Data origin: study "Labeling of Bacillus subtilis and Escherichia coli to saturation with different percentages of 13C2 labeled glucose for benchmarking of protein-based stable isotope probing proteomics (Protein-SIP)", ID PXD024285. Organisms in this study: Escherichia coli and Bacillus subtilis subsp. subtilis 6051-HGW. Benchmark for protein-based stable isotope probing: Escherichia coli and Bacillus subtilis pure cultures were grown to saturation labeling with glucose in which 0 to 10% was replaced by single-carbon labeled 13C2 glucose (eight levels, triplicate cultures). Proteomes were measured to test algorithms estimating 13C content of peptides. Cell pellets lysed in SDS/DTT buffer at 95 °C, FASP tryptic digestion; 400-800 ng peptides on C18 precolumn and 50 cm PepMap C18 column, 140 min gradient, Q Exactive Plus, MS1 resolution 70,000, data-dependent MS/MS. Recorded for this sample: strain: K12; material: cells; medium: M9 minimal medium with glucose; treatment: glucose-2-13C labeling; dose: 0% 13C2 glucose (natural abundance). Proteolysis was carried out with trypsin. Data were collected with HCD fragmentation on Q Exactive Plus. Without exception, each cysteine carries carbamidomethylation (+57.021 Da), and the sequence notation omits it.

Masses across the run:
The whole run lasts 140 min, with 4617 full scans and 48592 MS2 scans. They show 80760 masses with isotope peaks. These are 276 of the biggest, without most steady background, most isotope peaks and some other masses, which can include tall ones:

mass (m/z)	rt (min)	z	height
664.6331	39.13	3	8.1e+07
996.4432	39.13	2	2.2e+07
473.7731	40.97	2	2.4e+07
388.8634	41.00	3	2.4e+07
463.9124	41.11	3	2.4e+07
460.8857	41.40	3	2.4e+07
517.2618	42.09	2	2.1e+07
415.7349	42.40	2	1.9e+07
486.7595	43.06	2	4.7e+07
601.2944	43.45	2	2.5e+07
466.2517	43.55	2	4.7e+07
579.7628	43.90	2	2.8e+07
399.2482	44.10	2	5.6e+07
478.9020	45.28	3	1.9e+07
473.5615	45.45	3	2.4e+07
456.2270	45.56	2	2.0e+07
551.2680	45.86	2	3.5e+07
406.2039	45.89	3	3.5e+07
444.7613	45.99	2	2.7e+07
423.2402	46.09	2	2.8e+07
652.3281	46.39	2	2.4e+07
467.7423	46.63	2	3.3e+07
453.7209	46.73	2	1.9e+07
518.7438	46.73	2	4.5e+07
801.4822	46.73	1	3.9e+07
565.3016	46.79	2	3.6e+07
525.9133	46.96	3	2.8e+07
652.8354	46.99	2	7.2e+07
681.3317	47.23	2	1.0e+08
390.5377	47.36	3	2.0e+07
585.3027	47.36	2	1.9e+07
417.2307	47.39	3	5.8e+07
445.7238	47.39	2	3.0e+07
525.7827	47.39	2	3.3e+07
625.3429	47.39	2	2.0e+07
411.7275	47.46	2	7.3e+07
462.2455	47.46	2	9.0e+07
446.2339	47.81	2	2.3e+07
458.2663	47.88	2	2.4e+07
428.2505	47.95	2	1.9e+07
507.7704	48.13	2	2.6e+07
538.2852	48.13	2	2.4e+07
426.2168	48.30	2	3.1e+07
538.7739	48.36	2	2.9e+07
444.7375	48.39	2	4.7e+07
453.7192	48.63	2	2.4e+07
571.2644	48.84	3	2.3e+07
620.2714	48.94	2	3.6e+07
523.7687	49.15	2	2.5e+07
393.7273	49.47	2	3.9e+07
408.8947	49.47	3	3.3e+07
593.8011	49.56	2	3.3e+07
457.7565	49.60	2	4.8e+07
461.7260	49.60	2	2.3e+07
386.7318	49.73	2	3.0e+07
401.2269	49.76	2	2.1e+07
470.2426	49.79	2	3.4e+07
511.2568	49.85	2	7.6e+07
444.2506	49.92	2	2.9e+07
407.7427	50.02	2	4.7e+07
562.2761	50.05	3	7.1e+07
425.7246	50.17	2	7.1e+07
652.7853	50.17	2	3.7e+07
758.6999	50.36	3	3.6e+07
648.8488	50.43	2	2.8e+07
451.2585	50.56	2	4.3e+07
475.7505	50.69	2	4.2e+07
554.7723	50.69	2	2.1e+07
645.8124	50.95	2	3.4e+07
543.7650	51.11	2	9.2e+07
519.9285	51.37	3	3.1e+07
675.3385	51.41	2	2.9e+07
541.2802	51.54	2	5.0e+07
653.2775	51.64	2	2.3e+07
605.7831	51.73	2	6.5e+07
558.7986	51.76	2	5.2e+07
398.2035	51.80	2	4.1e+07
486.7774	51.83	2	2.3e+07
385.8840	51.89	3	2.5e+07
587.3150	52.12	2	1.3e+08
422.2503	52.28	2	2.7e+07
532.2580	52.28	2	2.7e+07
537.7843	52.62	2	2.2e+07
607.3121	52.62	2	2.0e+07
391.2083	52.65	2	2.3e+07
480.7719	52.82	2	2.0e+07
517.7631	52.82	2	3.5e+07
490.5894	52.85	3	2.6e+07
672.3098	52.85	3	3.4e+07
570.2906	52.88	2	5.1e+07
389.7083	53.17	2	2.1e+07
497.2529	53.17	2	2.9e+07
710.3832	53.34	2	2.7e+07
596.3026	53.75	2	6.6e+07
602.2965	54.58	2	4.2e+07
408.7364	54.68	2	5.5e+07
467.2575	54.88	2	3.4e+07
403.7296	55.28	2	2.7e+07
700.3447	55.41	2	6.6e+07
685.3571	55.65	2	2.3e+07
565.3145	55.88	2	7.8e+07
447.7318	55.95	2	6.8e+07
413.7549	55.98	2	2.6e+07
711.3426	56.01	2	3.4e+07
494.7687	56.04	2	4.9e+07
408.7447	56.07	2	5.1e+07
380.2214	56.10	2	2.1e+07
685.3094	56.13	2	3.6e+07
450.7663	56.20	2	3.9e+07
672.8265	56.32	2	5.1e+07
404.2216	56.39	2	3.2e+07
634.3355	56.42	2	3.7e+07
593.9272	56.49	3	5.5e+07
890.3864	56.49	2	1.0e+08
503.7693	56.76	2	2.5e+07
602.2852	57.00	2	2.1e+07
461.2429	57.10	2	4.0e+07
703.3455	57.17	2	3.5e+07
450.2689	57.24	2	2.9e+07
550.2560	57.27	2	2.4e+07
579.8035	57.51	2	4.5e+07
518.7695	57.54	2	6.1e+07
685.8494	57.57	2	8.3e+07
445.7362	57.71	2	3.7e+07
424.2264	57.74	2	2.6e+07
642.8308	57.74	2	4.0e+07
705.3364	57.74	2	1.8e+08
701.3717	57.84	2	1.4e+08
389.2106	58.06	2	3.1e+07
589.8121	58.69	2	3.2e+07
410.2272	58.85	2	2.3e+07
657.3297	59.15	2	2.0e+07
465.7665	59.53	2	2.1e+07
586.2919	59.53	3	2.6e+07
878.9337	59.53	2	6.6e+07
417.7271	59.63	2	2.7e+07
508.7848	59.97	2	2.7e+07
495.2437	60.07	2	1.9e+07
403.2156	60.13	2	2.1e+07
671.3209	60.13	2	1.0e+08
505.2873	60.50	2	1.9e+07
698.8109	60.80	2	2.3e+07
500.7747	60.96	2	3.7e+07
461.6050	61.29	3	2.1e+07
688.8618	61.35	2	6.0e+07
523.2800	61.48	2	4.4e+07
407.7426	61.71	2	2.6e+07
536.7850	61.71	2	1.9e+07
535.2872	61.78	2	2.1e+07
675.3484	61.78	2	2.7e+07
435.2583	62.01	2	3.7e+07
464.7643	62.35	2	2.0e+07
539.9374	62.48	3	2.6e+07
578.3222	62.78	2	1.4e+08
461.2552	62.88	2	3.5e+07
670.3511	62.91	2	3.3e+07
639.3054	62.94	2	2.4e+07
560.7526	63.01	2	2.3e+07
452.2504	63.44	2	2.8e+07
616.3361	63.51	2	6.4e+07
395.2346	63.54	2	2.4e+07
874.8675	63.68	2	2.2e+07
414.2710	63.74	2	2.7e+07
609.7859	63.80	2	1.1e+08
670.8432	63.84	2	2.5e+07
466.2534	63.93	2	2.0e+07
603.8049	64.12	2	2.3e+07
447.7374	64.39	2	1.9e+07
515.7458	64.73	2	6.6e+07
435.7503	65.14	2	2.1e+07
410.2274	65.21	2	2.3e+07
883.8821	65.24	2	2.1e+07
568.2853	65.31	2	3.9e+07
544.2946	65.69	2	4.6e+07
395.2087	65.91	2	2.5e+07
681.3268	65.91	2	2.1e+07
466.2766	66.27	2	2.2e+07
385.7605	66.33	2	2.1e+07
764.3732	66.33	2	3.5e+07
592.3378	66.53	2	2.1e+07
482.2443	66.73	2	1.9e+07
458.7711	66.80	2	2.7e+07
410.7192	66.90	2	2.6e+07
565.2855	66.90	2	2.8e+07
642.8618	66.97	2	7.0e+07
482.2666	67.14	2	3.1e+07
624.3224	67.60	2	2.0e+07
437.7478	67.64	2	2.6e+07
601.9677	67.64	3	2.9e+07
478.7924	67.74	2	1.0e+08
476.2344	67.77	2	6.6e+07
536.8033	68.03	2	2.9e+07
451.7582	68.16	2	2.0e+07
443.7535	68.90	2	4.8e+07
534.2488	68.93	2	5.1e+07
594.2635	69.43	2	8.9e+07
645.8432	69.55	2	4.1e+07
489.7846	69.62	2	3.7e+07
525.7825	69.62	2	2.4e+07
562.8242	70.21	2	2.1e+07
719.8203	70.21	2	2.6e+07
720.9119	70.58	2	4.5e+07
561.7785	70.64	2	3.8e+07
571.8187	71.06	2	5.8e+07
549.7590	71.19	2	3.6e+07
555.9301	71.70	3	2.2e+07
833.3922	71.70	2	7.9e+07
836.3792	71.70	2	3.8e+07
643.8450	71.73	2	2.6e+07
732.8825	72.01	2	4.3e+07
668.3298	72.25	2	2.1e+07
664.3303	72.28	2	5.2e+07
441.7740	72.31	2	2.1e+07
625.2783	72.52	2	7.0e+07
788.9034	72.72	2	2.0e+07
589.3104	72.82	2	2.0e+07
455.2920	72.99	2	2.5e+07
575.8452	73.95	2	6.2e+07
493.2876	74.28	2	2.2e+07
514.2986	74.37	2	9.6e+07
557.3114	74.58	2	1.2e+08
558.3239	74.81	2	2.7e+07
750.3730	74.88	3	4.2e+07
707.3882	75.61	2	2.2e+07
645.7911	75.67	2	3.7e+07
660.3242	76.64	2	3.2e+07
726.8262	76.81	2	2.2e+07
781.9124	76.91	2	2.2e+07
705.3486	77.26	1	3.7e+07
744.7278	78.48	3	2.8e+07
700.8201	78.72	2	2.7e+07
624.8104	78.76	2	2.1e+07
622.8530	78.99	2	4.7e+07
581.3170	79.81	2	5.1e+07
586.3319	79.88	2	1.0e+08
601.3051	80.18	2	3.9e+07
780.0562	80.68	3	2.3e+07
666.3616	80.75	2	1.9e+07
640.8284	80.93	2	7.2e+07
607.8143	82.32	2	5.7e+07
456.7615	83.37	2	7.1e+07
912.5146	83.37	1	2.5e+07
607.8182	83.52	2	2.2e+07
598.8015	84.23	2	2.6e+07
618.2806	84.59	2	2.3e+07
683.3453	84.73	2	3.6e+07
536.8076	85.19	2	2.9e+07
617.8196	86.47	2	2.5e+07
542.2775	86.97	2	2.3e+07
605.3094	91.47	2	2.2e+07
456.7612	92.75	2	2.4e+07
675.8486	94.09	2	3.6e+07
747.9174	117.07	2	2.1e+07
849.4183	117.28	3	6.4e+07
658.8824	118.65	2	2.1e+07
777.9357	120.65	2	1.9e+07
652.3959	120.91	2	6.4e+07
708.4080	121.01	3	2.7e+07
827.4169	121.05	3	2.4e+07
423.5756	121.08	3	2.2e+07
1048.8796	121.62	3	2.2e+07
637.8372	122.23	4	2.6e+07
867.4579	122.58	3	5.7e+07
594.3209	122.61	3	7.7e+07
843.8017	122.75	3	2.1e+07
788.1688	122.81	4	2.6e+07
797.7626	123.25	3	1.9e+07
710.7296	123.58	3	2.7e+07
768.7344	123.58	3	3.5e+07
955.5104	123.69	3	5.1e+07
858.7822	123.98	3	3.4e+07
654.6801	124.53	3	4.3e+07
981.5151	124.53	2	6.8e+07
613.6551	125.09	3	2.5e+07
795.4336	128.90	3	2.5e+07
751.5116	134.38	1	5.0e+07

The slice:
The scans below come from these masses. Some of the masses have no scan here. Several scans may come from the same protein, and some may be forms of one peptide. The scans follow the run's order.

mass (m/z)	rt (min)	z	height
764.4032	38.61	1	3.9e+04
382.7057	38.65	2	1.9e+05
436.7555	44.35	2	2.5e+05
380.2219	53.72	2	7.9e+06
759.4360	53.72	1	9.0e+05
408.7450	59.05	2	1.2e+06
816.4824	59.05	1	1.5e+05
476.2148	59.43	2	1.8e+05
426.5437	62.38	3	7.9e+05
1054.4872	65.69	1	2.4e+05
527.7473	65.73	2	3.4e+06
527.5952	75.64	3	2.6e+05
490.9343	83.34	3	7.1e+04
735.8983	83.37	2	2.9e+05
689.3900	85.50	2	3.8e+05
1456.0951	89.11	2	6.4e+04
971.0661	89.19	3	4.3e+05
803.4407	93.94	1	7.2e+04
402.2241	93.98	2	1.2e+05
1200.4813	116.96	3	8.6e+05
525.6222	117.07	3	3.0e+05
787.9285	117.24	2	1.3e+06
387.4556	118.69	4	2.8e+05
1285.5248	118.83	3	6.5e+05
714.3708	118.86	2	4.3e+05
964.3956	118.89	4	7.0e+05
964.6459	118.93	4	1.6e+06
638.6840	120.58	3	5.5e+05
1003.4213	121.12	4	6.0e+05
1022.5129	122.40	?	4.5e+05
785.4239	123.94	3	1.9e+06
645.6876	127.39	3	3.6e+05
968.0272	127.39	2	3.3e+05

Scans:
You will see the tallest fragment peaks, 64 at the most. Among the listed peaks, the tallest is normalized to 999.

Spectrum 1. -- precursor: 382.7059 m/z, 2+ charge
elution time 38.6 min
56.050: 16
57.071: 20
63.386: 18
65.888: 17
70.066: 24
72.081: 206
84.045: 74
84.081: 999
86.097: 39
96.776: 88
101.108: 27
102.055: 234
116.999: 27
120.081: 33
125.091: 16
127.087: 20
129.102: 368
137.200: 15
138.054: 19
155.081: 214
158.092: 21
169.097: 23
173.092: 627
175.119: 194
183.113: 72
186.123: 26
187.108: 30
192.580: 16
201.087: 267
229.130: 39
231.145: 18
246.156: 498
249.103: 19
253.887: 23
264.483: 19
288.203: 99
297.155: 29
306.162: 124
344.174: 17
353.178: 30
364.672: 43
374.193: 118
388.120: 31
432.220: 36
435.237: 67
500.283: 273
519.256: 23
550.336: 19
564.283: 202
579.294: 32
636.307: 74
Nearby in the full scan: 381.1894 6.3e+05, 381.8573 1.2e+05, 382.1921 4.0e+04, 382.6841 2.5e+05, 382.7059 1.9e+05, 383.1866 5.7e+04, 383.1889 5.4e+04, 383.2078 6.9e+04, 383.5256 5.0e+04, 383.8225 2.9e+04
Labelled peaks: 84.081 = K-17 immonium | 246.156 = y2 | 175.119 = y1 | 374.193 = precursor-17^2 | 636.307 = y6 | 229.130 = y2-17 | 432.220 = y4 | 120.081 = F immonium | 579.294 = y5 | 101.108 = a1 | 186.123 = b2 | 519.256 = b5 | 169.097 = b2-17 | 158.092 = y1-17
Possible identities:
1. KGFADAR | 99%
Protein: Carbamoyl phosphate synthase large chain (carB, P00968)

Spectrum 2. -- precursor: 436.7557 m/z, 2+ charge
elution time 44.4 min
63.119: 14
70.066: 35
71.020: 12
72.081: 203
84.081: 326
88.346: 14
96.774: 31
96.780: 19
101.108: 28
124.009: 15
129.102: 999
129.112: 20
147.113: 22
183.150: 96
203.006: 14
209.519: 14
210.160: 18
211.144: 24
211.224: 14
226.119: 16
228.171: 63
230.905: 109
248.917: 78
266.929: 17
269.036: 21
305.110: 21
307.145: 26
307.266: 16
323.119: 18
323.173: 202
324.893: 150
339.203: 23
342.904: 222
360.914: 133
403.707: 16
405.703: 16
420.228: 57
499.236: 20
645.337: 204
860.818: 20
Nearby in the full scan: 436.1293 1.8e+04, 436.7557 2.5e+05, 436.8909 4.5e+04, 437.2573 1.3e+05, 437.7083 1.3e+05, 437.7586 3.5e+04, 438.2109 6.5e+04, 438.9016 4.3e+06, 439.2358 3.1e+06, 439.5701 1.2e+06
Labelled peaks: 129.102 = y1-18 | 84.081 = K-17 immonium | 645.337 = y5 | 72.081 = V immonium | 323.173 = y5^2 | 228.171 = b2 | 420.228 = y3 | 70.066 = P immonium | 101.108 = a1 | 307.145 = y2 | 211.144 = b2-17 | 339.203 = int PQL | 147.113 = y1 | 499.236 = int PQLC | 210.160 = b2-18
Possible identities:
1. KVPQLCK | 98%
Protein: Dihydroxy-acid dehydratase (ilvD, P05791)

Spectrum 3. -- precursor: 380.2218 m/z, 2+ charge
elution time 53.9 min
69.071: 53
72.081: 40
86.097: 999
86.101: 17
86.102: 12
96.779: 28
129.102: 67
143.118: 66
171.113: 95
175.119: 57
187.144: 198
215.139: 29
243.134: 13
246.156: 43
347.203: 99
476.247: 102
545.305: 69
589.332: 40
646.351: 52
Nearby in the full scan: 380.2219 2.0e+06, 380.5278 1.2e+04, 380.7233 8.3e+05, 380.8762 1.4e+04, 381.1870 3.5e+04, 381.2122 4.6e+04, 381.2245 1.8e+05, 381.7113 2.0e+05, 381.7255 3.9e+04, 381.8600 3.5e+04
Labelled peaks: 86.097 = L/I immonium | 476.247 = y4 | 347.203 = y3 | 171.113 = b2 | 143.118 = a2 | 175.119 = y1 | 646.351 = y6 | 246.156 = y2 | 589.332 = y5 | 215.139 = int LE-28 | 243.134 = int LE
Possible identities:
1. IGLETAR | 99%
Protein: Carbamoyl phosphate synthase large chain (carB, P00968)

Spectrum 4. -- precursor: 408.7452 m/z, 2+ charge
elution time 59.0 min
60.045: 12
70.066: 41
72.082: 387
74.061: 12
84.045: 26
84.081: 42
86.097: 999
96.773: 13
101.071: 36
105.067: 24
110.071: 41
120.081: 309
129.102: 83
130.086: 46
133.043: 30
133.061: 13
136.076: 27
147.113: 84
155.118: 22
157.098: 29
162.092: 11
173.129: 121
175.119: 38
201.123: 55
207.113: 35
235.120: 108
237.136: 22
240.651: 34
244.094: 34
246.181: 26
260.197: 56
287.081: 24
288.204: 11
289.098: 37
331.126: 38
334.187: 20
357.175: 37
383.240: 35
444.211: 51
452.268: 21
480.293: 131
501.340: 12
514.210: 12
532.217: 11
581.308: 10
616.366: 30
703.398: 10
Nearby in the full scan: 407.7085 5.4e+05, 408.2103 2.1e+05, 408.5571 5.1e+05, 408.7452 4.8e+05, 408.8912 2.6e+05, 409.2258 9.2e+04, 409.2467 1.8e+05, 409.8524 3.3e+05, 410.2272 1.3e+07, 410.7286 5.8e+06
Labelled peaks: 86.097 = L/I immonium | 173.129 = a2 | 147.113 = y1 | 129.102 = y1-18 | 260.197 = y2 | 201.123 = b2 | 444.211 = b4 | 130.086 = y1-17 | 84.081 = K-17 immonium | 331.126 = int SDQ | 357.175 = int DQI | 101.071 = Q immonium | 244.094 = int DQ | 616.366 = y5 | 84.045 = Q-17 immonium | 501.340 = y4 | 60.045 = S immonium | 703.398 = y6
Possible identities:
1. LSDQIIK | 99%
Protein: Dihydroxy-acid dehydratase (ilvD, P05791)

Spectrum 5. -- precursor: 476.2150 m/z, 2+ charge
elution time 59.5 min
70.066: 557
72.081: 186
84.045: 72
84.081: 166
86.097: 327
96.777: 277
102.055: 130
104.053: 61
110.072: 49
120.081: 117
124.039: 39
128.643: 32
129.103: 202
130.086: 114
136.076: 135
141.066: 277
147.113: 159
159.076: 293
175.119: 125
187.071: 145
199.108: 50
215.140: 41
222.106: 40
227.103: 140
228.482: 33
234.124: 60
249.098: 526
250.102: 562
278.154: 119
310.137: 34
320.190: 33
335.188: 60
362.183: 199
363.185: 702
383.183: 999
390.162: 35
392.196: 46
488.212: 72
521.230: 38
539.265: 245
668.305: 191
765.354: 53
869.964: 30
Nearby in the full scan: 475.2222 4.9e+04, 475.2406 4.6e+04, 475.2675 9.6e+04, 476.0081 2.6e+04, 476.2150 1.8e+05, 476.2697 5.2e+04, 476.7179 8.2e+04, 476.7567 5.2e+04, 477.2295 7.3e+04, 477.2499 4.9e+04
Labelled peaks: 383.183 = y6^2 | 70.066 = P immonium | 159.076 = a2 | 539.265 = y4 | 129.103 = y1-18 | 668.305 = y5 | 84.081 = K-17 immonium | 147.113 = y1 | 187.071 = b2 | 102.055 = E immonium | 278.154 = y2 | 120.081 = F immonium | 130.086 = y1-17 | 84.045 = E-18 immonium | 488.212 = int PEFN | 104.053 = M immonium | 765.354 = y6 | 392.196 = y3
Possible identities:
1. GEPEFNMK | 99%
Protein: Protein YhjJ (yhjJ, P37648)

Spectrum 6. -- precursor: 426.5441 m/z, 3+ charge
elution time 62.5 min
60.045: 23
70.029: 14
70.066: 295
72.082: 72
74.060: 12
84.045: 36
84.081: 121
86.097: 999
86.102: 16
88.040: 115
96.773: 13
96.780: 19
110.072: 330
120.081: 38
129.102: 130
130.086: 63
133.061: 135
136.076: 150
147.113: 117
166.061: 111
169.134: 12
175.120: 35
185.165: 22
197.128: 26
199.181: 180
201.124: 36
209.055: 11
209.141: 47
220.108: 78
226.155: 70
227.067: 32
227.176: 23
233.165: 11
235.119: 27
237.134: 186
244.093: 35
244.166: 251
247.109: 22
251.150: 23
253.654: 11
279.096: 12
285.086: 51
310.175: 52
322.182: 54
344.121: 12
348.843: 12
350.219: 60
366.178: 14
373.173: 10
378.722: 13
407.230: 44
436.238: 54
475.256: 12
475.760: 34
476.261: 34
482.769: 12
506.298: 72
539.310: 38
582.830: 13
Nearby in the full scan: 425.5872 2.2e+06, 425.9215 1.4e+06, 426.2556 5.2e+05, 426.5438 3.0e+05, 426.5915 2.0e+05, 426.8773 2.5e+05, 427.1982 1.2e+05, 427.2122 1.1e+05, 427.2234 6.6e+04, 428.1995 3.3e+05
Labelled peaks: 86.097 = L/I immonium | 110.072 = H immonium | 70.066 = P immonium | 136.076 = Y immonium | 129.102 = y1-18 | 84.081 = K-17 immonium | 147.113 = y1 | 88.040 = a1 | 506.298 = y4 | 72.082 = V immonium | 130.086 = y1-17 | 436.238 = y7^2 | 322.182 = y5^2 | 310.175 = y2 | 84.045 = Q-17 immonium | 244.093 = b2 | 227.067 = b2-17 | 235.119 = int HP | 197.128 = int PV | 251.150 = int LH | 366.178 = int DLH | 378.722 = y6^2 | 74.060 = y1^2 | 279.096 = int YD | 169.134 = int PV-28 | 253.654 = y4^2
Possible identities:
1. DQYDLHPVYK | 99%
Protein: Carbamoyl phosphate synthase large chain (carB, P00968)

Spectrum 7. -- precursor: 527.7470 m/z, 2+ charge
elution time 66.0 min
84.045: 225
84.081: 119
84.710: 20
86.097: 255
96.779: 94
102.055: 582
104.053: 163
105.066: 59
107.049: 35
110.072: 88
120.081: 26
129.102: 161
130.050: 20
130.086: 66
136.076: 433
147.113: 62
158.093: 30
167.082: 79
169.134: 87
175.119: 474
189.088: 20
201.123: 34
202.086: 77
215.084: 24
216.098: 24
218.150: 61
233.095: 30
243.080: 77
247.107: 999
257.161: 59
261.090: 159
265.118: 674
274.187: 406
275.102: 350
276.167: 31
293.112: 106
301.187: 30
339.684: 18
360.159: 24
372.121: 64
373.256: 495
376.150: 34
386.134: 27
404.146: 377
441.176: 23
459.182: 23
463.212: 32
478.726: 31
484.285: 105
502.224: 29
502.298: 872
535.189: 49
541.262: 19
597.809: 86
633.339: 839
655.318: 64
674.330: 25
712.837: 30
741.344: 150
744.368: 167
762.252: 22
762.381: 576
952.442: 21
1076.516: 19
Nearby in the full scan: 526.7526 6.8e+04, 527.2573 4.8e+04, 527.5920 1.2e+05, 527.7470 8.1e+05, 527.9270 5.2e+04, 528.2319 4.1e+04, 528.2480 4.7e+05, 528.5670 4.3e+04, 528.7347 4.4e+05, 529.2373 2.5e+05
Labelled peaks: 502.298 = y4 | 633.339 = y5 | 265.118 = a2 | 102.055 = a1 | 762.381 = y6 | 373.256 = y3 | 175.119 = y1 | 136.076 = Y immonium | 274.187 = y2 | 404.146 = b3-18 | 275.102 = b2-18 | 84.045 = E-18 immonium | 744.368 = y6-18 | 104.053 = M immonium | 261.090 = int EM | 293.112 = b2 | 484.285 = y4-18 | 243.080 = int EM-18 | 257.161 = y2-17 | 535.189 = b4-18 | 233.095 = int EM-28 | 158.093 = y1-17 | 360.159 = int MEV
Possible identities:
1. EYEMEVVR | 99%
Protein: Carbamoyl phosphate synthase large chain (carB, P00968)

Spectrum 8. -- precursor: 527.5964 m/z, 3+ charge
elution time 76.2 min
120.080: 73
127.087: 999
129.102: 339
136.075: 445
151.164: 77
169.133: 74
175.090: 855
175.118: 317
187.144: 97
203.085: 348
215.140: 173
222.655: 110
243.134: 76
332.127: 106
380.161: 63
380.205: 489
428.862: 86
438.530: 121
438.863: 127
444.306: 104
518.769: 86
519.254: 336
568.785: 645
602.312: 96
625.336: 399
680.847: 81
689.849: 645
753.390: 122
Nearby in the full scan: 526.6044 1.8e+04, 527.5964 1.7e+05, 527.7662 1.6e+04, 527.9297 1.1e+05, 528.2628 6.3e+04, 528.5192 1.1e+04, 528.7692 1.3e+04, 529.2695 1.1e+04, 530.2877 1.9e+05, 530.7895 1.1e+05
Labelled peaks: 175.090 = a2 | 689.849 = y11^2 | 568.785 = y9^2 | 380.205 = y6^2 | 136.075 = Y immonium | 625.336 = y10^2 | 203.085 = b2 | 519.254 = y8^2 | 175.118 = y1 | 215.140 = int EI-28 | 222.655 = y3^2 | 332.127 = b3 | 444.306 = y3 | 680.847 = y11-18^2 | 243.134 = int EI
Possible identities:
1. AMEIVYDEADLRR | 99%
Protein: Carbamoyl phosphate synthase large chain (carB, P00968)

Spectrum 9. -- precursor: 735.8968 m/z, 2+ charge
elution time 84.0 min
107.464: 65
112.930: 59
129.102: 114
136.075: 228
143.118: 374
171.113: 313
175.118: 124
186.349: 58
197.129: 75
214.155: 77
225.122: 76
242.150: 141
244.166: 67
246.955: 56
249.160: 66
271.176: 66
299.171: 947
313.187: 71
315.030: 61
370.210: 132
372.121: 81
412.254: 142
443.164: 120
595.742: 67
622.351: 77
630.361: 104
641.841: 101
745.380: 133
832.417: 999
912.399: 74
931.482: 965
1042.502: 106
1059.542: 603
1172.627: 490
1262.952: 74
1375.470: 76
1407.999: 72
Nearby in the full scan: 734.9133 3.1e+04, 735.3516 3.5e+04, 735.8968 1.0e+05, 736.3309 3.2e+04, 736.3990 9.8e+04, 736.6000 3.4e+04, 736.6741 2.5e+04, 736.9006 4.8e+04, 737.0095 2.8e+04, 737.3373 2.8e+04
Labelled peaks: 832.417 = y8 | 931.482 = y9 | 299.171 = b3 | 1059.542 = y10 | 1172.627 = y11 | 143.118 = a2 | 171.113 = b2 | 412.254 = b4 | 242.150 = int IQ | 745.380 = y7 | 370.210 = int QLQ | 175.118 = y1 | 630.361 = y6 | 641.841 = y12-18^2 | 622.351 = b6-17 | 214.155 = int IQ-28 | 271.176 = a3
Possible identities:
1. GIQLQVSDAELAAR | 99%
Protein: Dihydroxy-acid dehydratase (ilvD, P05791)

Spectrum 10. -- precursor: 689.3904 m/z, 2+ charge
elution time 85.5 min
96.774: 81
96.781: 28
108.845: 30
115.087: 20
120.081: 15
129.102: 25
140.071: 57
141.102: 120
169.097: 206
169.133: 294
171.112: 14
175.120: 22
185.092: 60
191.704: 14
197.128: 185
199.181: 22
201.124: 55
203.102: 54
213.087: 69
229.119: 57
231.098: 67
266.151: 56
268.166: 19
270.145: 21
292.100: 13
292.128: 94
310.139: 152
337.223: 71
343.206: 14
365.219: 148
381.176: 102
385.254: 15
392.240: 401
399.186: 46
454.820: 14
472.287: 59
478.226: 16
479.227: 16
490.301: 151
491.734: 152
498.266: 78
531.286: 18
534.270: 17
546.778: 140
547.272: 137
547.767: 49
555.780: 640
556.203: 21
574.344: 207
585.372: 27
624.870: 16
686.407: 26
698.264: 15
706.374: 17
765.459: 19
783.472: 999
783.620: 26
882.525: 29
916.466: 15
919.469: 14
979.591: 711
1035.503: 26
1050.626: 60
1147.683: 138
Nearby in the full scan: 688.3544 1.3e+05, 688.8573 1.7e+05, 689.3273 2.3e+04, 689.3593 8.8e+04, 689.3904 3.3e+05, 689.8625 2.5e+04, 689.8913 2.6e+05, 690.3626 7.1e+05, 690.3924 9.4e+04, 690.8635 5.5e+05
Labelled peaks: 783.472 = y7 | 979.591 = y9 | 392.240 = y7^2 | 169.133 = int PV-28 | 574.344 = y11^2 | 169.097 = int PA | 197.128 = int PV | 310.139 = b3-18 | 490.301 = y9^2 | 365.219 = int PAPV | 1147.683 = y11 | 141.102 = int PA-28 | 381.176 = b4-18 | 213.087 = b2-18 | 231.098 = b2 | 1050.626 = y10 | 185.092 = int SP | 472.287 = y4 | 266.151 = int PAP | 201.124 = int LS | 203.102 = a2 | 399.186 = b4 | 585.372 = y5 | 175.120 = y1 | 270.145 = int TPA | 765.459 = y7-18 | 268.166 = int APV | 478.226 = b5-18 | 624.870 = y12^2 | 385.254 = y3
Possible identities:
1. ETPAPVPTLSPLR | 99%
Protein: Protein YhjJ (yhjJ, P37648)

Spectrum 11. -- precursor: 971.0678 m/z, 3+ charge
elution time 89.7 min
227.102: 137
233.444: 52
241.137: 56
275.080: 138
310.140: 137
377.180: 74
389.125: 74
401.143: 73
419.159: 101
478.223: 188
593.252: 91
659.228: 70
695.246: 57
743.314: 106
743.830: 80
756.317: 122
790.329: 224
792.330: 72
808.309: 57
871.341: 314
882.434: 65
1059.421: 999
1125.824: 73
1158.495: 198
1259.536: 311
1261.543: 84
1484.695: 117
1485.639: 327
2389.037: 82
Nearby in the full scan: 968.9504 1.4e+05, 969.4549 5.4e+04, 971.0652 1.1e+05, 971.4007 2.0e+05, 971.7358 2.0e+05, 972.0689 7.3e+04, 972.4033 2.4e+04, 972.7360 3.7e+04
Labelled peaks: 1059.421 = y9 | 1485.639 = y13 | 871.341 = y7 | 1259.536 = y11 | 790.329 = b7-18 | 1158.495 = y10 | 478.223 = y4 | 275.080 = int NC | 227.102 = int PE | 756.317 = y6 | 743.314 = y13^2 | 593.252 = y5 | 377.180 = y3 | 389.125 = int NCN | 695.246 = b6
Possible identities:
1. EDGYETIMVNCNPETVSTDYDTSDR | 90%
Protein: Carbamoyl phosphate synthase large chain (carB, P00968)

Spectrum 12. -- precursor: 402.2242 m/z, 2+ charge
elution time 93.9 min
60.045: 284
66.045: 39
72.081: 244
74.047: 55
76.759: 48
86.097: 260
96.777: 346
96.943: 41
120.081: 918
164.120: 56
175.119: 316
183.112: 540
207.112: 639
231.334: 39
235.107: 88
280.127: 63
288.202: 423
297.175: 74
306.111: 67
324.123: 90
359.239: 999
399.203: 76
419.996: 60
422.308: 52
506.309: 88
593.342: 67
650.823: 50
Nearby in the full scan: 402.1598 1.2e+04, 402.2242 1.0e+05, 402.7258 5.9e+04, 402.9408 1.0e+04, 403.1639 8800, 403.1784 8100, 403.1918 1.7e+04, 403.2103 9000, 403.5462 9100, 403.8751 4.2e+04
Labelled peaks: 359.239 = y3 | 120.081 = F immonium | 207.112 = int SF-28 | 183.112 = a2 | 288.202 = y2 | 175.119 = y1 | 60.045 = S immonium | 86.097 = L/I immonium | 72.081 = V immonium | 506.309 = y4 | 235.107 = int SF | 297.175 = y5^2 | 593.342 = y5 | 280.127 = b3-18
Possible identities:
1. (pyro)-QVSFALR | 99%
Protein: Dihydroxy-acid dehydratase (ilvD, P05791)

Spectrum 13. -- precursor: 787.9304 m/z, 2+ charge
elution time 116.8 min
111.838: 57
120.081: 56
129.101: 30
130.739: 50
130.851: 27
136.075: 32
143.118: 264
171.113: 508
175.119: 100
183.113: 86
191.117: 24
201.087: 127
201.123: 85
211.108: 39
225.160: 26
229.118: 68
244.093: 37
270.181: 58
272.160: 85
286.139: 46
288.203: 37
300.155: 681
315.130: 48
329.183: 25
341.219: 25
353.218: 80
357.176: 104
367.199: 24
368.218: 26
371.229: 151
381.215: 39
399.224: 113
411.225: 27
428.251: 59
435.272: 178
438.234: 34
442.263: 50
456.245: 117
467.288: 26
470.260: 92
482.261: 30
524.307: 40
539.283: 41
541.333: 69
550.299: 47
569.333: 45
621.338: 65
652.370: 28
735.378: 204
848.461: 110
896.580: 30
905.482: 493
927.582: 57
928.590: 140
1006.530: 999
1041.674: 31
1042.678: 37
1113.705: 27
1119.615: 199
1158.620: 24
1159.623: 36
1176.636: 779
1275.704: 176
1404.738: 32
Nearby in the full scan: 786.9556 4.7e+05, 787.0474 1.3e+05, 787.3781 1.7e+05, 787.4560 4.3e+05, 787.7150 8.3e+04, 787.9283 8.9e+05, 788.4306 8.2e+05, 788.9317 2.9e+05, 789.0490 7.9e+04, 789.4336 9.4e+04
Labelled peaks: 1006.530 = y9 | 1176.636 = y11 | 300.155 = b3 | 171.113 = b2 | 905.482 = y8 | 143.118 = a2 | 735.378 = y6 | 1119.615 = y10 | 435.272 = y3 | 1275.704 = y12 | 371.229 = a4 | 201.087 = int AE | 456.245 = b5 | 399.224 = b4 | 848.461 = y7 | 357.176 = int AEVG | 175.119 = y1 | 272.160 = a3 | 201.123 = int EV-28 | 541.333 = a6 | 229.118 = int EV | 621.338 = y5 | 428.251 = a5 | 270.181 = int VGI | 120.081 = F immonium | 550.299 = y4 | 286.139 = int EVG | 569.333 = b6 | 381.215 = b4-18 | 211.108 = int EV-18 | 288.203 = y2 | 438.234 = b5-18 | 1404.738 = y13 | 652.370 = b7-18 | 329.183 = int GITG | 1158.620 = y11-18
Possible identities:
1. VAEVGITGLNADFLR | 99%
Protein: Carbamoyl phosphate synthase large chain (carB, P00968)

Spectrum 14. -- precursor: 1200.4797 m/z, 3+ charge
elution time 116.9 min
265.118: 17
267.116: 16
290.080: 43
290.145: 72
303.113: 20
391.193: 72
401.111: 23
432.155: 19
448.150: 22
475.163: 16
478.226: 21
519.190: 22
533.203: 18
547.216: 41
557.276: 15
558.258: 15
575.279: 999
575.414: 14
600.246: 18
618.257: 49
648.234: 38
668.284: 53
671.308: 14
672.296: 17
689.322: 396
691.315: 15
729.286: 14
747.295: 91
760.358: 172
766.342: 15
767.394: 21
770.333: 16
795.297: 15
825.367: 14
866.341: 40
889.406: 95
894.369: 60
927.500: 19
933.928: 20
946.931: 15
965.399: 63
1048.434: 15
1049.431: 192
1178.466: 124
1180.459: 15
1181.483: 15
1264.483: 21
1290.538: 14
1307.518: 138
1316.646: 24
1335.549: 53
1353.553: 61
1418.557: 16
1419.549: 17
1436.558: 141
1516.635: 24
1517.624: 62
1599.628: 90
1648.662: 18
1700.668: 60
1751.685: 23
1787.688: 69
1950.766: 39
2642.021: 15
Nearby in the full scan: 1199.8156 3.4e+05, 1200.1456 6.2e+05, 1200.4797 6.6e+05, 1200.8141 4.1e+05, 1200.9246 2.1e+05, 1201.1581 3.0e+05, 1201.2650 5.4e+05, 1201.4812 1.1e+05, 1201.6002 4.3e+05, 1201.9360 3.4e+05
Labelled peaks: 575.279 = y5 | 689.322 = y6 | 1049.431 = y9 | 760.358 = y7 | 1436.558 = y12 | 1307.518 = y11 | 1178.466 = y10 | 889.406 = y8 | 747.295 = b7 | 1599.628 = y13 | 290.145 = y2 | 391.193 = y3 | 1787.688 = y15 | 965.399 = b9 | 1517.624 = y26-17^2 | 1353.553 = b13 | 1700.668 = y14 | 894.369 = b8 | 1335.549 = b13-18 | 618.257 = b6 | 290.080 = int EC | 547.216 = b5 | 1950.766 = y16 | 1516.635 = b14 | 448.150 = int DTCA | 478.226 = y4 | 303.113 = int CAA | 432.155 = int CAAE | 600.246 = b6-18 | 672.296 = y6-17 | 1419.549 = y12-17 | 265.118 = int TY | 1418.557 = y12-18 | 475.163 = int CEAN | 1048.434 = b10-18 | 557.276 = y5-18 | 558.258 = y5-17 | 1181.483 = b11 | 671.308 = y6-18 | 729.286 = b7-18
Possible identities:
1. VDTCAAEFATDTAYMYSTYEEECEANPSTDR at M+2 | 99%
Protein: Carbamoyl phosphate synthase large chain (carB, P00968)

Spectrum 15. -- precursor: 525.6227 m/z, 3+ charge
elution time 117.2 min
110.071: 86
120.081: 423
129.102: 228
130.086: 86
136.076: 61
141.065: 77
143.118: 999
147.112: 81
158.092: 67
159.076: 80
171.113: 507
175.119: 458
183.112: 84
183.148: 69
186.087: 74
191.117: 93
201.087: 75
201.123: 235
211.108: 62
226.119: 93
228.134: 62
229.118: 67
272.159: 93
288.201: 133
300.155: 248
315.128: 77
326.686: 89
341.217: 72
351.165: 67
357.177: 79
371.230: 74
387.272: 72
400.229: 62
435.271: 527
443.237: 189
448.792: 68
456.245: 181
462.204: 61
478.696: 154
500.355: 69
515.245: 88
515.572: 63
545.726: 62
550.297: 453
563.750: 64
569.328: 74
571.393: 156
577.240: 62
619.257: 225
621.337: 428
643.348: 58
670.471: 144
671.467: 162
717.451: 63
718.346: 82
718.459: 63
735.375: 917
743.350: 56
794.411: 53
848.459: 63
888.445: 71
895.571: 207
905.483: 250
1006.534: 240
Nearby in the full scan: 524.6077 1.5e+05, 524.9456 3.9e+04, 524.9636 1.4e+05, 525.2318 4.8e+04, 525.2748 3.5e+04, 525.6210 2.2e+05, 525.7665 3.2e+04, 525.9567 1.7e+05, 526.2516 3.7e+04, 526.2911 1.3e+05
Same neutral mass as scan 13, at another charge and at about the same time. Recurring here: that scan's y2, y3, y4, y5, y6, y7, y8 and y9.
Labelled peaks: 143.118 = a2 | 735.375 = y6 | 435.271 = y3 | 171.113 = b2 | 175.119 = y1 | 550.297 = y4 | 621.337 = y5 | 120.081 = F immonium | 905.483 = y8 | 300.155 = b3 | 1006.534 = y9 | 201.123 = int EV-28 | 456.245 = b5 | 288.201 = y2 | 272.159 = a3 | 718.346 = y6-17 | 159.076 = int TG | 357.177 = int AEVG | 141.065 = int TG-18 | 201.087 = int AE | 569.328 = b6 | 186.087 = int NA | 371.230 = int VGIT | 888.445 = y8-17 | 229.118 = int EV | 158.092 = y1-17 | 848.459 = y7 | 211.108 = int EV-18 | 228.134 = int LN
Possible identities:
1. VAEVGITGLNADFLR | 99%
Protein: Carbamoyl phosphate synthase large chain (carB, P00968)

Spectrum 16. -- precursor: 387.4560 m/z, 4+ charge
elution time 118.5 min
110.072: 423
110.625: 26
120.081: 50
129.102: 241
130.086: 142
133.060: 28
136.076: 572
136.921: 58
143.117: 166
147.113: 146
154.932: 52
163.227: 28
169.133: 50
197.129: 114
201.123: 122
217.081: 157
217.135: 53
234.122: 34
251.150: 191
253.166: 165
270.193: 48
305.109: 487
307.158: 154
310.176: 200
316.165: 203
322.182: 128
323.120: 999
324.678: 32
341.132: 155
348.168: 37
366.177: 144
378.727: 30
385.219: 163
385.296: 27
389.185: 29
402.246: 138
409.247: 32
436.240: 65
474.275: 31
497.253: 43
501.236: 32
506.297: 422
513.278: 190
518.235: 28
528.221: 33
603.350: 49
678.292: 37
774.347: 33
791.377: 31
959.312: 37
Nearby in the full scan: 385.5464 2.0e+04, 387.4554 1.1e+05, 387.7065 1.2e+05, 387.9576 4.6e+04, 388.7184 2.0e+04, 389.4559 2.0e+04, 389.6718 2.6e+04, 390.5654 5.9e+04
Relative to scan 6, the neutral mass is about 269.18 Da heavier. Recurring here: that scan's y1, y2, y4, y5^2, y6^2 and y7^2. Shifted by that mass: scan 6's b2 to 513.278 (b4 here).
Labelled peaks: 136.076 = Y immonium | 110.072 = H immonium | 506.297 = y4 | 129.102 = y1-18 | 310.176 = y2 | 251.150 = int LH | 513.278 = b4 | 253.166 = b2-17 | 385.219 = b3 | 147.113 = y1 | 366.177 = int DLH | 130.086 = y1-17 | 322.182 = y5^2 | 197.129 = int PV | 436.240 = y7^2 | 169.133 = int PV-28 | 270.193 = b2 | 497.253 = int HPVY | 774.347 = b6-17 | 409.247 = y3 | 791.377 = b6 | 378.727 = y6^2
Possible identities:
1. LRDQYDLHPVYK | 99%
Protein: Carbamoyl phosphate synthase large chain (carB, P00968)

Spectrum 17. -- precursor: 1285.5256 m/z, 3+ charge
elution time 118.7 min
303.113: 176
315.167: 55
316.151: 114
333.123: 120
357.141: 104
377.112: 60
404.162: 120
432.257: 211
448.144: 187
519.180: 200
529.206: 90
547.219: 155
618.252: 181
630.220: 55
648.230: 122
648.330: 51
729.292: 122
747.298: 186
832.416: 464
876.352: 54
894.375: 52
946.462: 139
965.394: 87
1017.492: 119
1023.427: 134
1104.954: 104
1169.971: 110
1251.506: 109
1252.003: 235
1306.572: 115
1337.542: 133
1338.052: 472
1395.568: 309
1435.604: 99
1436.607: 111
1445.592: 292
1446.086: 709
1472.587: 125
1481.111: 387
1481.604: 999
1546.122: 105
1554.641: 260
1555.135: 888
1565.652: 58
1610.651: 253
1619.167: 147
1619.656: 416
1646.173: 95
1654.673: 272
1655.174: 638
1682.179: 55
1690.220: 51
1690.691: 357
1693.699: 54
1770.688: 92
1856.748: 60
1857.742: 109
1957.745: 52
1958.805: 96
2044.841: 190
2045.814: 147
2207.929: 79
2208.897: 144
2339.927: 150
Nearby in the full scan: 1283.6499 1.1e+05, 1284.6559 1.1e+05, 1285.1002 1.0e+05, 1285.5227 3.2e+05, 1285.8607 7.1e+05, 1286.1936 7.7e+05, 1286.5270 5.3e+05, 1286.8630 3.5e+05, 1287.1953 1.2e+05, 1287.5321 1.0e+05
Labelled peaks: 1481.604 = y25^2 13C | 1555.135 = y26^2 13C | 1446.086 = y24^2 13C | 1655.174 = y28^2 13C | 832.416 = y7 | 1619.656 = y27^2 13C | 1481.111 = y25^2 | 1445.592 = y24^2 | 1654.673 = y28^2 | 1554.641 = y26^2 | 1610.651 = y27-17^2 | 1252.003 = y20^2 13C | 432.257 = y3 | 2044.841 = y17 | 747.298 = b7 | 618.252 = b6 | 303.113 = int CAA | 547.219 = b5 | 1619.167 = y27^2 | 946.462 = y8 | 1337.542 = y22^2 | 1472.587 = y25-17^2 | 729.292 = b7-18 | 333.123 = int TCA | 404.162 = int TCAA | 1017.492 = y9 | 1306.572 = y11 | 316.151 = b3 | 1436.607 = y24-18^2 | 1169.971 = y19^2 | 1251.506 = y20^2 | 1857.742 = y15 13C | 1546.122 = y26-17^2 | 1435.604 = y12 | 1646.173 = y28-17^2 | 529.206 = b5-18 | 965.394 = b9 | 2207.929 = y18 | 1856.748 = y15 | 377.112 = int DTC | 1693.699 = y14 | 876.352 = b8-18 | 894.375 = b8 | 648.330 = y5 | 1690.220 = y29^2
Possible identities:
1. VDTCAAEFATDTAYMYSTYEEECEANPSTDREK | 99%
Protein: Carbamoyl phosphate synthase large chain (carB, P00968)

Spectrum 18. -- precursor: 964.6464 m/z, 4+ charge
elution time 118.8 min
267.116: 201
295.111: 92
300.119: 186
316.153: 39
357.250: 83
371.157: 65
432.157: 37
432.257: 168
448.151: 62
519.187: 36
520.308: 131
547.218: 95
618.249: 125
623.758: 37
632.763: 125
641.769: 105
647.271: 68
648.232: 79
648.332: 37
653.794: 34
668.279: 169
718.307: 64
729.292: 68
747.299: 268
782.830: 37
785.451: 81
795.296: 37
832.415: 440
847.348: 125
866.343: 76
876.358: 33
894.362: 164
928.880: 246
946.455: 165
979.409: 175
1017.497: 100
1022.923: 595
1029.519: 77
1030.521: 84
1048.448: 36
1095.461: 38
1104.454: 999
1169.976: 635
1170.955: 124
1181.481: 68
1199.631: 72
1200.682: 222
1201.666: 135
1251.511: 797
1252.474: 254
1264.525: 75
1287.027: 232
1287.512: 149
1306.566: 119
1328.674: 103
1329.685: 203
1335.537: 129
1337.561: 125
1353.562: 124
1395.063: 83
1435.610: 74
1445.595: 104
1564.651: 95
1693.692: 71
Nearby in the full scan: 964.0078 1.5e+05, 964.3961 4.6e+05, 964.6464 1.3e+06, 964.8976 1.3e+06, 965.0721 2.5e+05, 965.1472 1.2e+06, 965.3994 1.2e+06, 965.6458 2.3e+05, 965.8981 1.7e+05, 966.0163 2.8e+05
Labelled peaks: 1104.454 = y18^2 | 1251.511 = y20^2 | 1169.976 = y19^2 | 1022.923 = y17^2 | 832.415 = y7 | 747.299 = b7 | 928.880 = y15^2 | 1287.027 = y21^2 | 267.116 = int YM-28 | 979.409 = y16^2 | 432.257 = y3 | 946.455 = y8 | 894.362 = b8 | 1335.537 = b13-18 | 1337.561 = y22^2 | 618.249 = b6 | 847.348 = y14^2 | 1353.562 = b13 | 1306.566 = y11 | 1445.595 = y24^2 | 1017.497 = y9 | 547.218 = b5 | 1564.651 = y13 | 295.111 = int YM | 1395.063 = y23^2 | 1264.525 = b12-18 | 1435.610 = y12 | 1693.692 = y14 | 729.292 = b7-18 | 1181.481 = b11 | 718.307 = y12^2 | 448.151 = int DTCA | 316.153 = b3 | 1095.461 = y18-18^2 | 648.332 = y5 | 782.830 = y13^2 | 432.157 = int CAAE | 1048.448 = b10-18 | 653.794 = y11^2 | 876.358 = b8-18
Possible identities:
1. VDTCAAEFATDTAYMYSTYEEECEANPSTDREK at M+1 | 99%
Protein: Carbamoyl phosphate synthase large chain (carB, P00968)

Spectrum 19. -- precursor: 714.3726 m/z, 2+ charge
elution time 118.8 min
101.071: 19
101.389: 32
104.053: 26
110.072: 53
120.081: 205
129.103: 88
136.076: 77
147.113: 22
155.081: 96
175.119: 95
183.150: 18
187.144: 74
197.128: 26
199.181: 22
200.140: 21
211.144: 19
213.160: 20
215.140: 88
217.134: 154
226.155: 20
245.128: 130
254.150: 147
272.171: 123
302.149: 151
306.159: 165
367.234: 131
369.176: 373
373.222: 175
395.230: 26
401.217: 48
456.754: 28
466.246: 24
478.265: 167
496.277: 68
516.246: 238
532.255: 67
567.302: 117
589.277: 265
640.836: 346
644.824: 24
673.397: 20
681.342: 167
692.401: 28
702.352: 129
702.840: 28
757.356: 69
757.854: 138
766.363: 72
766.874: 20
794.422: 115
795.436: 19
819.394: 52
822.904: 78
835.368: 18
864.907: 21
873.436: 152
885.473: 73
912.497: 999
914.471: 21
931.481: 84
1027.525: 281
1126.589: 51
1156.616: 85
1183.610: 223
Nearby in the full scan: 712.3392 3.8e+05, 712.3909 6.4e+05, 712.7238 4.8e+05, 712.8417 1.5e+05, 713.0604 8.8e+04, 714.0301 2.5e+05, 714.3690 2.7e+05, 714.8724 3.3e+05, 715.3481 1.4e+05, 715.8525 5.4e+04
Labelled peaks: 912.497 = y8 | 369.176 = int PGVD | 640.836 = y12^2 | 1027.525 = y9 | 589.277 = y5 | 516.246 = b5 | 1183.610 = y11 | 120.081 = F immonium | 373.222 = a4 | 306.159 = y2 | 217.134 = a2 | 302.149 = b3 | 254.150 = int PGV | 245.128 = b2 | 702.352 = y6 | 155.081 = int PG | 175.119 = y1 | 532.255 = y4 | 1126.589 = y10 | 401.217 = b4 | 456.754 = y8^2 | 104.053 = M immonium | 211.144 = int PL | 183.150 = int PL-28
Possible identities:
1. FPGVDPLLGPEMR | 99%
Protein: Carbamoyl phosphate synthase large chain (carB, P00968)

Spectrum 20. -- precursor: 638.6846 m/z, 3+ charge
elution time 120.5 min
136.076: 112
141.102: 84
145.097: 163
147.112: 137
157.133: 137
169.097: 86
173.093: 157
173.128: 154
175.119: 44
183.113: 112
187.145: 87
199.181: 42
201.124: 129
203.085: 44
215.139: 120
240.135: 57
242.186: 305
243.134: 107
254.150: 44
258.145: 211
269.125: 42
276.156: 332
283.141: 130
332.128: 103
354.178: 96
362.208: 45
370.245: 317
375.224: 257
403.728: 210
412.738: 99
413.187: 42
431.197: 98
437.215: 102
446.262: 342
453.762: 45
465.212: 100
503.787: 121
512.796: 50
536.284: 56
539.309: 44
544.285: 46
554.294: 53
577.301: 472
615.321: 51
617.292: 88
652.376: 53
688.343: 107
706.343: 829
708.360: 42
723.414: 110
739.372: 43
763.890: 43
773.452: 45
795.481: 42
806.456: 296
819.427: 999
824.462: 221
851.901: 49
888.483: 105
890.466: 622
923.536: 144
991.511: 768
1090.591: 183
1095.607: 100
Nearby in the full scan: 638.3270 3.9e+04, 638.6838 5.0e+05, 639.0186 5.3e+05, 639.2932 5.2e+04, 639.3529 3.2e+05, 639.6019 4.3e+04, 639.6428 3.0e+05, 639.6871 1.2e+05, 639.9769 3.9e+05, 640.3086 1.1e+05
Labelled peaks: 819.427 = y7 | 706.343 = y6 | 991.511 = y9 | 890.466 = y8 | 577.301 = y5 | 446.262 = y4 | 276.156 = y2 | 370.245 = b3 | 242.186 = b2 | 806.456 = b8-18 | 375.224 = y3 | 824.462 = b8 | 258.145 = y2-18 | 403.728 = b8-18^2 | 1090.591 = y10 | 145.097 = int AT-28 | 173.093 = int AT | 173.128 = int TV-28 | 923.536 = b9 | 147.112 = y1 | 283.141 = int PAN | 201.124 = int TV | 503.787 = b10-18^2 | 215.139 = int IE-28 | 183.113 = int TV-18 | 723.414 = b7 | 243.134 = int IE | 332.128 = int EMA | 1095.607 = b11 | 412.738 = b8^2 | 431.197 = int EMAV | 354.178 = int PANA | 169.097 = int PA | 141.102 = int PA-28 | 554.294 = int PANATV | 652.376 = b6 | 512.796 = b10^2 | 362.208 = b7^2 | 203.085 = int MA | 539.309 = b11-18^2 | 763.890 = y15-18^2
Possible identities:
1. LKQPANATVTAIEMAVEK | 99%
Protein: Carbamoyl phosphate synthase large chain (carB, P00968)

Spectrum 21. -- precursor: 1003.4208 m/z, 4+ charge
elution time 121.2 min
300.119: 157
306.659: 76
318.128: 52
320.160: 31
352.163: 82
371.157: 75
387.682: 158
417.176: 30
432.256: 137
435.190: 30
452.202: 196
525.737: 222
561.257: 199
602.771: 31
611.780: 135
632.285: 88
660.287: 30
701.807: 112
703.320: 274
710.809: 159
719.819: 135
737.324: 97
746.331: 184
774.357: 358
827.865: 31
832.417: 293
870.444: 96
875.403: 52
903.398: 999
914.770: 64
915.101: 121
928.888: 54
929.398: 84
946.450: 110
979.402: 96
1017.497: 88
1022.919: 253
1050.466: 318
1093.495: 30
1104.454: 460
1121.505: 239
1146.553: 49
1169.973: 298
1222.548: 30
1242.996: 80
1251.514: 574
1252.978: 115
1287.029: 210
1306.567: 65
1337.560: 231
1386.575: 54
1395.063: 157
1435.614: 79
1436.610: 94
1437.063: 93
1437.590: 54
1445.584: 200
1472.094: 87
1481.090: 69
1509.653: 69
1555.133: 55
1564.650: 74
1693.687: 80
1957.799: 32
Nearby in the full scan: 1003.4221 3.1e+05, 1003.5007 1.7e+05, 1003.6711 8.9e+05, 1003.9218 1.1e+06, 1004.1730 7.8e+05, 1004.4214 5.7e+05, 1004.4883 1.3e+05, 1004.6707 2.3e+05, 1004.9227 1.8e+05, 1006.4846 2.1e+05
Relative to scan 17, this peptide measures about 156.10 Da heavier. Shared peaks include that scan's y9, y11, y12, y14, y19^2, y20^2, y24^2 and y25^2. Shifted by that mass: scan 17's b5 to 703.320 (b6 here), b6 to 774.357 (b7 here), b7 to 903.398 (b8 here), b8 to 1050.466 (b9 here), b9 to 1121.505 (b10 here).
Labelled peaks: 903.398 = b8 | 1251.514 = y20^2 | 1104.454 = y18^2 | 774.357 = b7 | 1050.466 = b9 | 1169.973 = y19^2 | 832.417 = y7 | 703.320 = b6 | 1022.919 = y17^2 | 1121.505 = b10 | 1337.560 = b12 | 525.737 = b9^2 | 1287.029 = y21^2 | 1445.584 = y24^2 | 561.257 = b10^2 | 452.202 = b8^2 | 746.331 = b14-18^2 | 710.809 = b13-18^2 | 387.682 = b7^2 | 300.119 = int TDT-18 | 1395.063 = y23^2 | 432.256 = y3 | 611.780 = b11^2 | 719.819 = b13^2 | 946.450 = y8 | 979.402 = y16^2 | 1436.610 = y12 13C | 1437.063 = y24-17^2 | 632.285 = b5 | 1017.497 = y9 | 1472.094 = y25-18^2 | 929.398 = y15^2 13C | 352.163 = b6^2 | 1693.687 = y14 | 1242.996 = y20-17^2 | 1435.614 = y12 | 1564.650 = y13 | 1481.090 = y25^2 | 1509.653 = b14 | 1306.567 = y11 | 928.888 = y15^2 | 875.403 = a8 | 318.128 = int TDT | 1146.553 = y10 | 1957.799 = y16 | 320.160 = int FAT | 602.771 = b11-18^2 | 827.865 = b15-18^2 | 660.287 = b12-18^2 | 435.190 = int FATD | 1222.548 = b11
Possible identities:
1. RVDTCAAEFATDTAYMYSTYEEECEANPSTDREK | 99%
Protein: Carbamoyl phosphate synthase large chain (carB, P00968)

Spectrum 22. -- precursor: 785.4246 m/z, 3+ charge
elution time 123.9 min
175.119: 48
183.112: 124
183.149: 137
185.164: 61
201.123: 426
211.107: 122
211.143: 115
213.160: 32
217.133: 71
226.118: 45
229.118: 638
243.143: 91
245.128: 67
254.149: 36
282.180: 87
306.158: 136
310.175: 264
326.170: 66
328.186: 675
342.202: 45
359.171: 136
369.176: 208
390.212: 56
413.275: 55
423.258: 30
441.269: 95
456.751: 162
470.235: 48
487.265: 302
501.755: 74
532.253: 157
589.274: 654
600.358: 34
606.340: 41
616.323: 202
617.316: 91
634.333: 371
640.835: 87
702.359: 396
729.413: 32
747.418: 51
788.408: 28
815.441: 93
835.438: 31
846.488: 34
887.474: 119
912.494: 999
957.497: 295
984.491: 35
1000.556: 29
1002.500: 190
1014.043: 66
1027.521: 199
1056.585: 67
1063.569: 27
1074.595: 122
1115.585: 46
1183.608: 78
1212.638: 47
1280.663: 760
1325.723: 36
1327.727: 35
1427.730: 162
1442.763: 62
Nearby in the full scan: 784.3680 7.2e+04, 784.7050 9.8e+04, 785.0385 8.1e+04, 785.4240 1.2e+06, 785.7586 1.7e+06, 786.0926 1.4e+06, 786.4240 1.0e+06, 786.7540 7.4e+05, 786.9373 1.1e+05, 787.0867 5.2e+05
Against scan 19, this peptide measures about 926.52 Da heavier. Shared peaks include that scan's y4, y5, y6, y8, y8^2, y9, y11 and y12^2. Shifted by that mass: that scan's b4 to 1327.727 (b12 here), b5 to 1442.763 (b13 here).
Labelled peaks: 912.494 = y8 | 1280.663 = y12 | 328.186 = b3 | 589.274 = y5 | 229.118 = b2 | 201.123 = a2 | 702.359 = y6 | 634.333 = int PFNKF | 487.265 = int PFNK | 957.497 = y17^2 | 310.175 = b3-18 | 369.176 = int PGVD | 1027.521 = y9 | 456.751 = y8^2 | 1427.730 = y13 | 532.253 = y4 | 183.149 = int LP-28 | 359.171 = int PFN | 306.158 = y2 | 211.107 = b2-18 | 1074.595 = b9 | 211.143 = int LP | 441.269 = b4 | 815.441 = y7 | 243.143 = int NK | 640.835 = y12^2 | 1183.608 = y11 | 217.133 = int PF-28 | 1056.585 = b9-18 | 245.128 = int PF | 326.170 = int DPL | 1014.043 = y18^2 | 1442.763 = b13 | 185.164 = int VL-28 | 390.212 = int FNK | 413.275 = a4 | 175.119 = y1 | 254.149 = int PGV | 1327.727 = b12 | 213.160 = int VL | 835.438 = y15^2 | 423.258 = b4-18 | 1063.569 = y19^2
Possible identities:
1. EVVLPFNKFPGVDPLLGPEMR | 99%
Protein: Carbamoyl phosphate synthase large chain (carB, P00968)

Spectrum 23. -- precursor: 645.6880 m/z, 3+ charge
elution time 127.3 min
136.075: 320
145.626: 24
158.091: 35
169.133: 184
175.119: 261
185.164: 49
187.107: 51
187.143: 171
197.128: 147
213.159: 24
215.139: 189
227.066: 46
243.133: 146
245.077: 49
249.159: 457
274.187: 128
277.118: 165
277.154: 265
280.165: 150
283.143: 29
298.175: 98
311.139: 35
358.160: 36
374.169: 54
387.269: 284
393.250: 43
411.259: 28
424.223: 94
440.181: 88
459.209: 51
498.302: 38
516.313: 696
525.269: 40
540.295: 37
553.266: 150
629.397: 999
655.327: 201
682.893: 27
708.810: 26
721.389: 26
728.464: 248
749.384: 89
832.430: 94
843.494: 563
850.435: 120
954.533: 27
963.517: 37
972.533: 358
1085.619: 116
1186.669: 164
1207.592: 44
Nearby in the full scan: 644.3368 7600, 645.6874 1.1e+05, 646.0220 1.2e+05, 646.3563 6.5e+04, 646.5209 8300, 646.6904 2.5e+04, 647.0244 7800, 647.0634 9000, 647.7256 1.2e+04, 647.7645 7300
Labelled peaks: 629.397 = y5 | 516.313 = y4 | 843.494 = y7 | 249.159 = a2 | 972.533 = y8 | 136.075 = Y immonium | 387.269 = y3 | 277.154 = b2 | 175.119 = y1 | 728.464 = y6 | 655.327 = int PVTLED | 215.139 = int TL | 169.133 = int PV-28 | 187.143 = int TL-28 | 277.118 = int FE | 1186.669 = y10 | 553.266 = b4 | 280.165 = int PVT-18 | 197.128 = int PV | 243.133 = int LE | 274.187 = y2 | 850.435 = b7 | 1085.619 = y9 | 298.175 = int PVT | 424.223 = b3 | 832.430 = b7-18 | 749.384 = b6 | 440.181 = int YFE | 374.169 = int FEP | 459.209 = int TLED | 185.164 = int VL-28 | 245.077 = int ED | 227.066 = int ED-18 | 1207.592 = b10 | 525.269 = a4 | 498.302 = y4-18 | 963.517 = b8 | 358.160 = int LED | 158.091 = y1-17 | 311.139 = int YF | 283.143 = int YF-28 | 411.259 = int PVTL | 954.533 = y8-18 | 682.893 = y12-18^2 | 721.389 = a6 | 213.159 = int VL
Possible identities:
1. LYFEPVTLEDVLEIVR | 99%
Protein: Carbamoyl phosphate synthase large chain (carB, P00968)

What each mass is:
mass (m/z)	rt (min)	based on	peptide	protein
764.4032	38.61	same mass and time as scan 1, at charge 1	KGFADAR	carB
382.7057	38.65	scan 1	KGFADAR	carB
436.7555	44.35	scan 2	KVPQLCK	ilvD
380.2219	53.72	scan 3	IGLETAR	carB
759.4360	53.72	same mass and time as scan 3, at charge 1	IGLETAR	carB
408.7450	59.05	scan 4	LSDQIIK	ilvD
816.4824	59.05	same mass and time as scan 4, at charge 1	LSDQIIK	ilvD
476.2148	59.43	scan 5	GEPEFNMK	yhjJ
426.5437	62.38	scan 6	DQYDLHPVYK	carB
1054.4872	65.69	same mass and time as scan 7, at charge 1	EYEMEVVR	carB
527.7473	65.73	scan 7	EYEMEVVR	carB
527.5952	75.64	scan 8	AMEIVYDEADLRR	carB
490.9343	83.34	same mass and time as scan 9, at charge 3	GIQLQVSDAELAAR	ilvD
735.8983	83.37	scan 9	GIQLQVSDAELAAR	ilvD
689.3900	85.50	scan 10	ETPAPVPTLSPLR	yhjJ
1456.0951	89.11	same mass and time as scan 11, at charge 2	EDGYETIMVNCNPETVSTDYDTSDR	carB
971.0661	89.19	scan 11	EDGYETIMVNCNPETVSTDYDTSDR	carB
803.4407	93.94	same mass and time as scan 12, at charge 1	(pyro)-QVSFALR	ilvD
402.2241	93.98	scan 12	(pyro)-QVSFALR	ilvD
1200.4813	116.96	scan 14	VDTCAAEFATDTAYMYSTYEEECEANPSTDR at M+2	carB
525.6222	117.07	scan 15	VAEVGITGLNADFLR	carB
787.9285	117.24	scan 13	VAEVGITGLNADFLR	carB
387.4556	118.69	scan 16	LRDQYDLHPVYK	carB
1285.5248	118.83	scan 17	VDTCAAEFATDTAYMYSTYEEECEANPSTDREK	carB
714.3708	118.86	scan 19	FPGVDPLLGPEMR	carB
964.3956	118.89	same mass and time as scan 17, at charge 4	VDTCAAEFATDTAYMYSTYEEECEANPSTDREK	carB
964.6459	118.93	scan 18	VDTCAAEFATDTAYMYSTYEEECEANPSTDREK at M+1	carB
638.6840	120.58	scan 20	LKQPANATVTAIEMAVEK	carB
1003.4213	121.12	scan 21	RVDTCAAEFATDTAYMYSTYEEECEANPSTDREK	carB
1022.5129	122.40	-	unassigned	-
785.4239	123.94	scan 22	EVVLPFNKFPGVDPLLGPEMR	carB
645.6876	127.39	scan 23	LYFEPVTLEDVLEIVR	carB
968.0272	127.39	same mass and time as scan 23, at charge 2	LYFEPVTLEDVLEIVR	carB

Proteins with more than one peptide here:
- Scans 1, 3, 6, 7, 8, 11, 13, 14, 15, 16, 17, 18, 19, 20, 21, 22 and 23: 15 peptides of Carbamoyl phosphate synthase large chain (carB, P00968). These scans cover residues 139-145, 215-222, 476-490, 495-501, 516-561, 591-631, 687-704, 724-736 and 892-912 of its 1073 residues.
- Scans 2, 4, 9 and 12: 4 peptides of Dihydroxy-acid dehydratase (ilvD, P05791). These scans cover residues 155-161, 307-313, 555-568 and 588-594 of its 616 residues.
- Scans 5 and 10: 2 peptides of Protein YhjJ (yhjJ, P37648). These scans cover residues 247-259 and 454-461 of its 498 residues.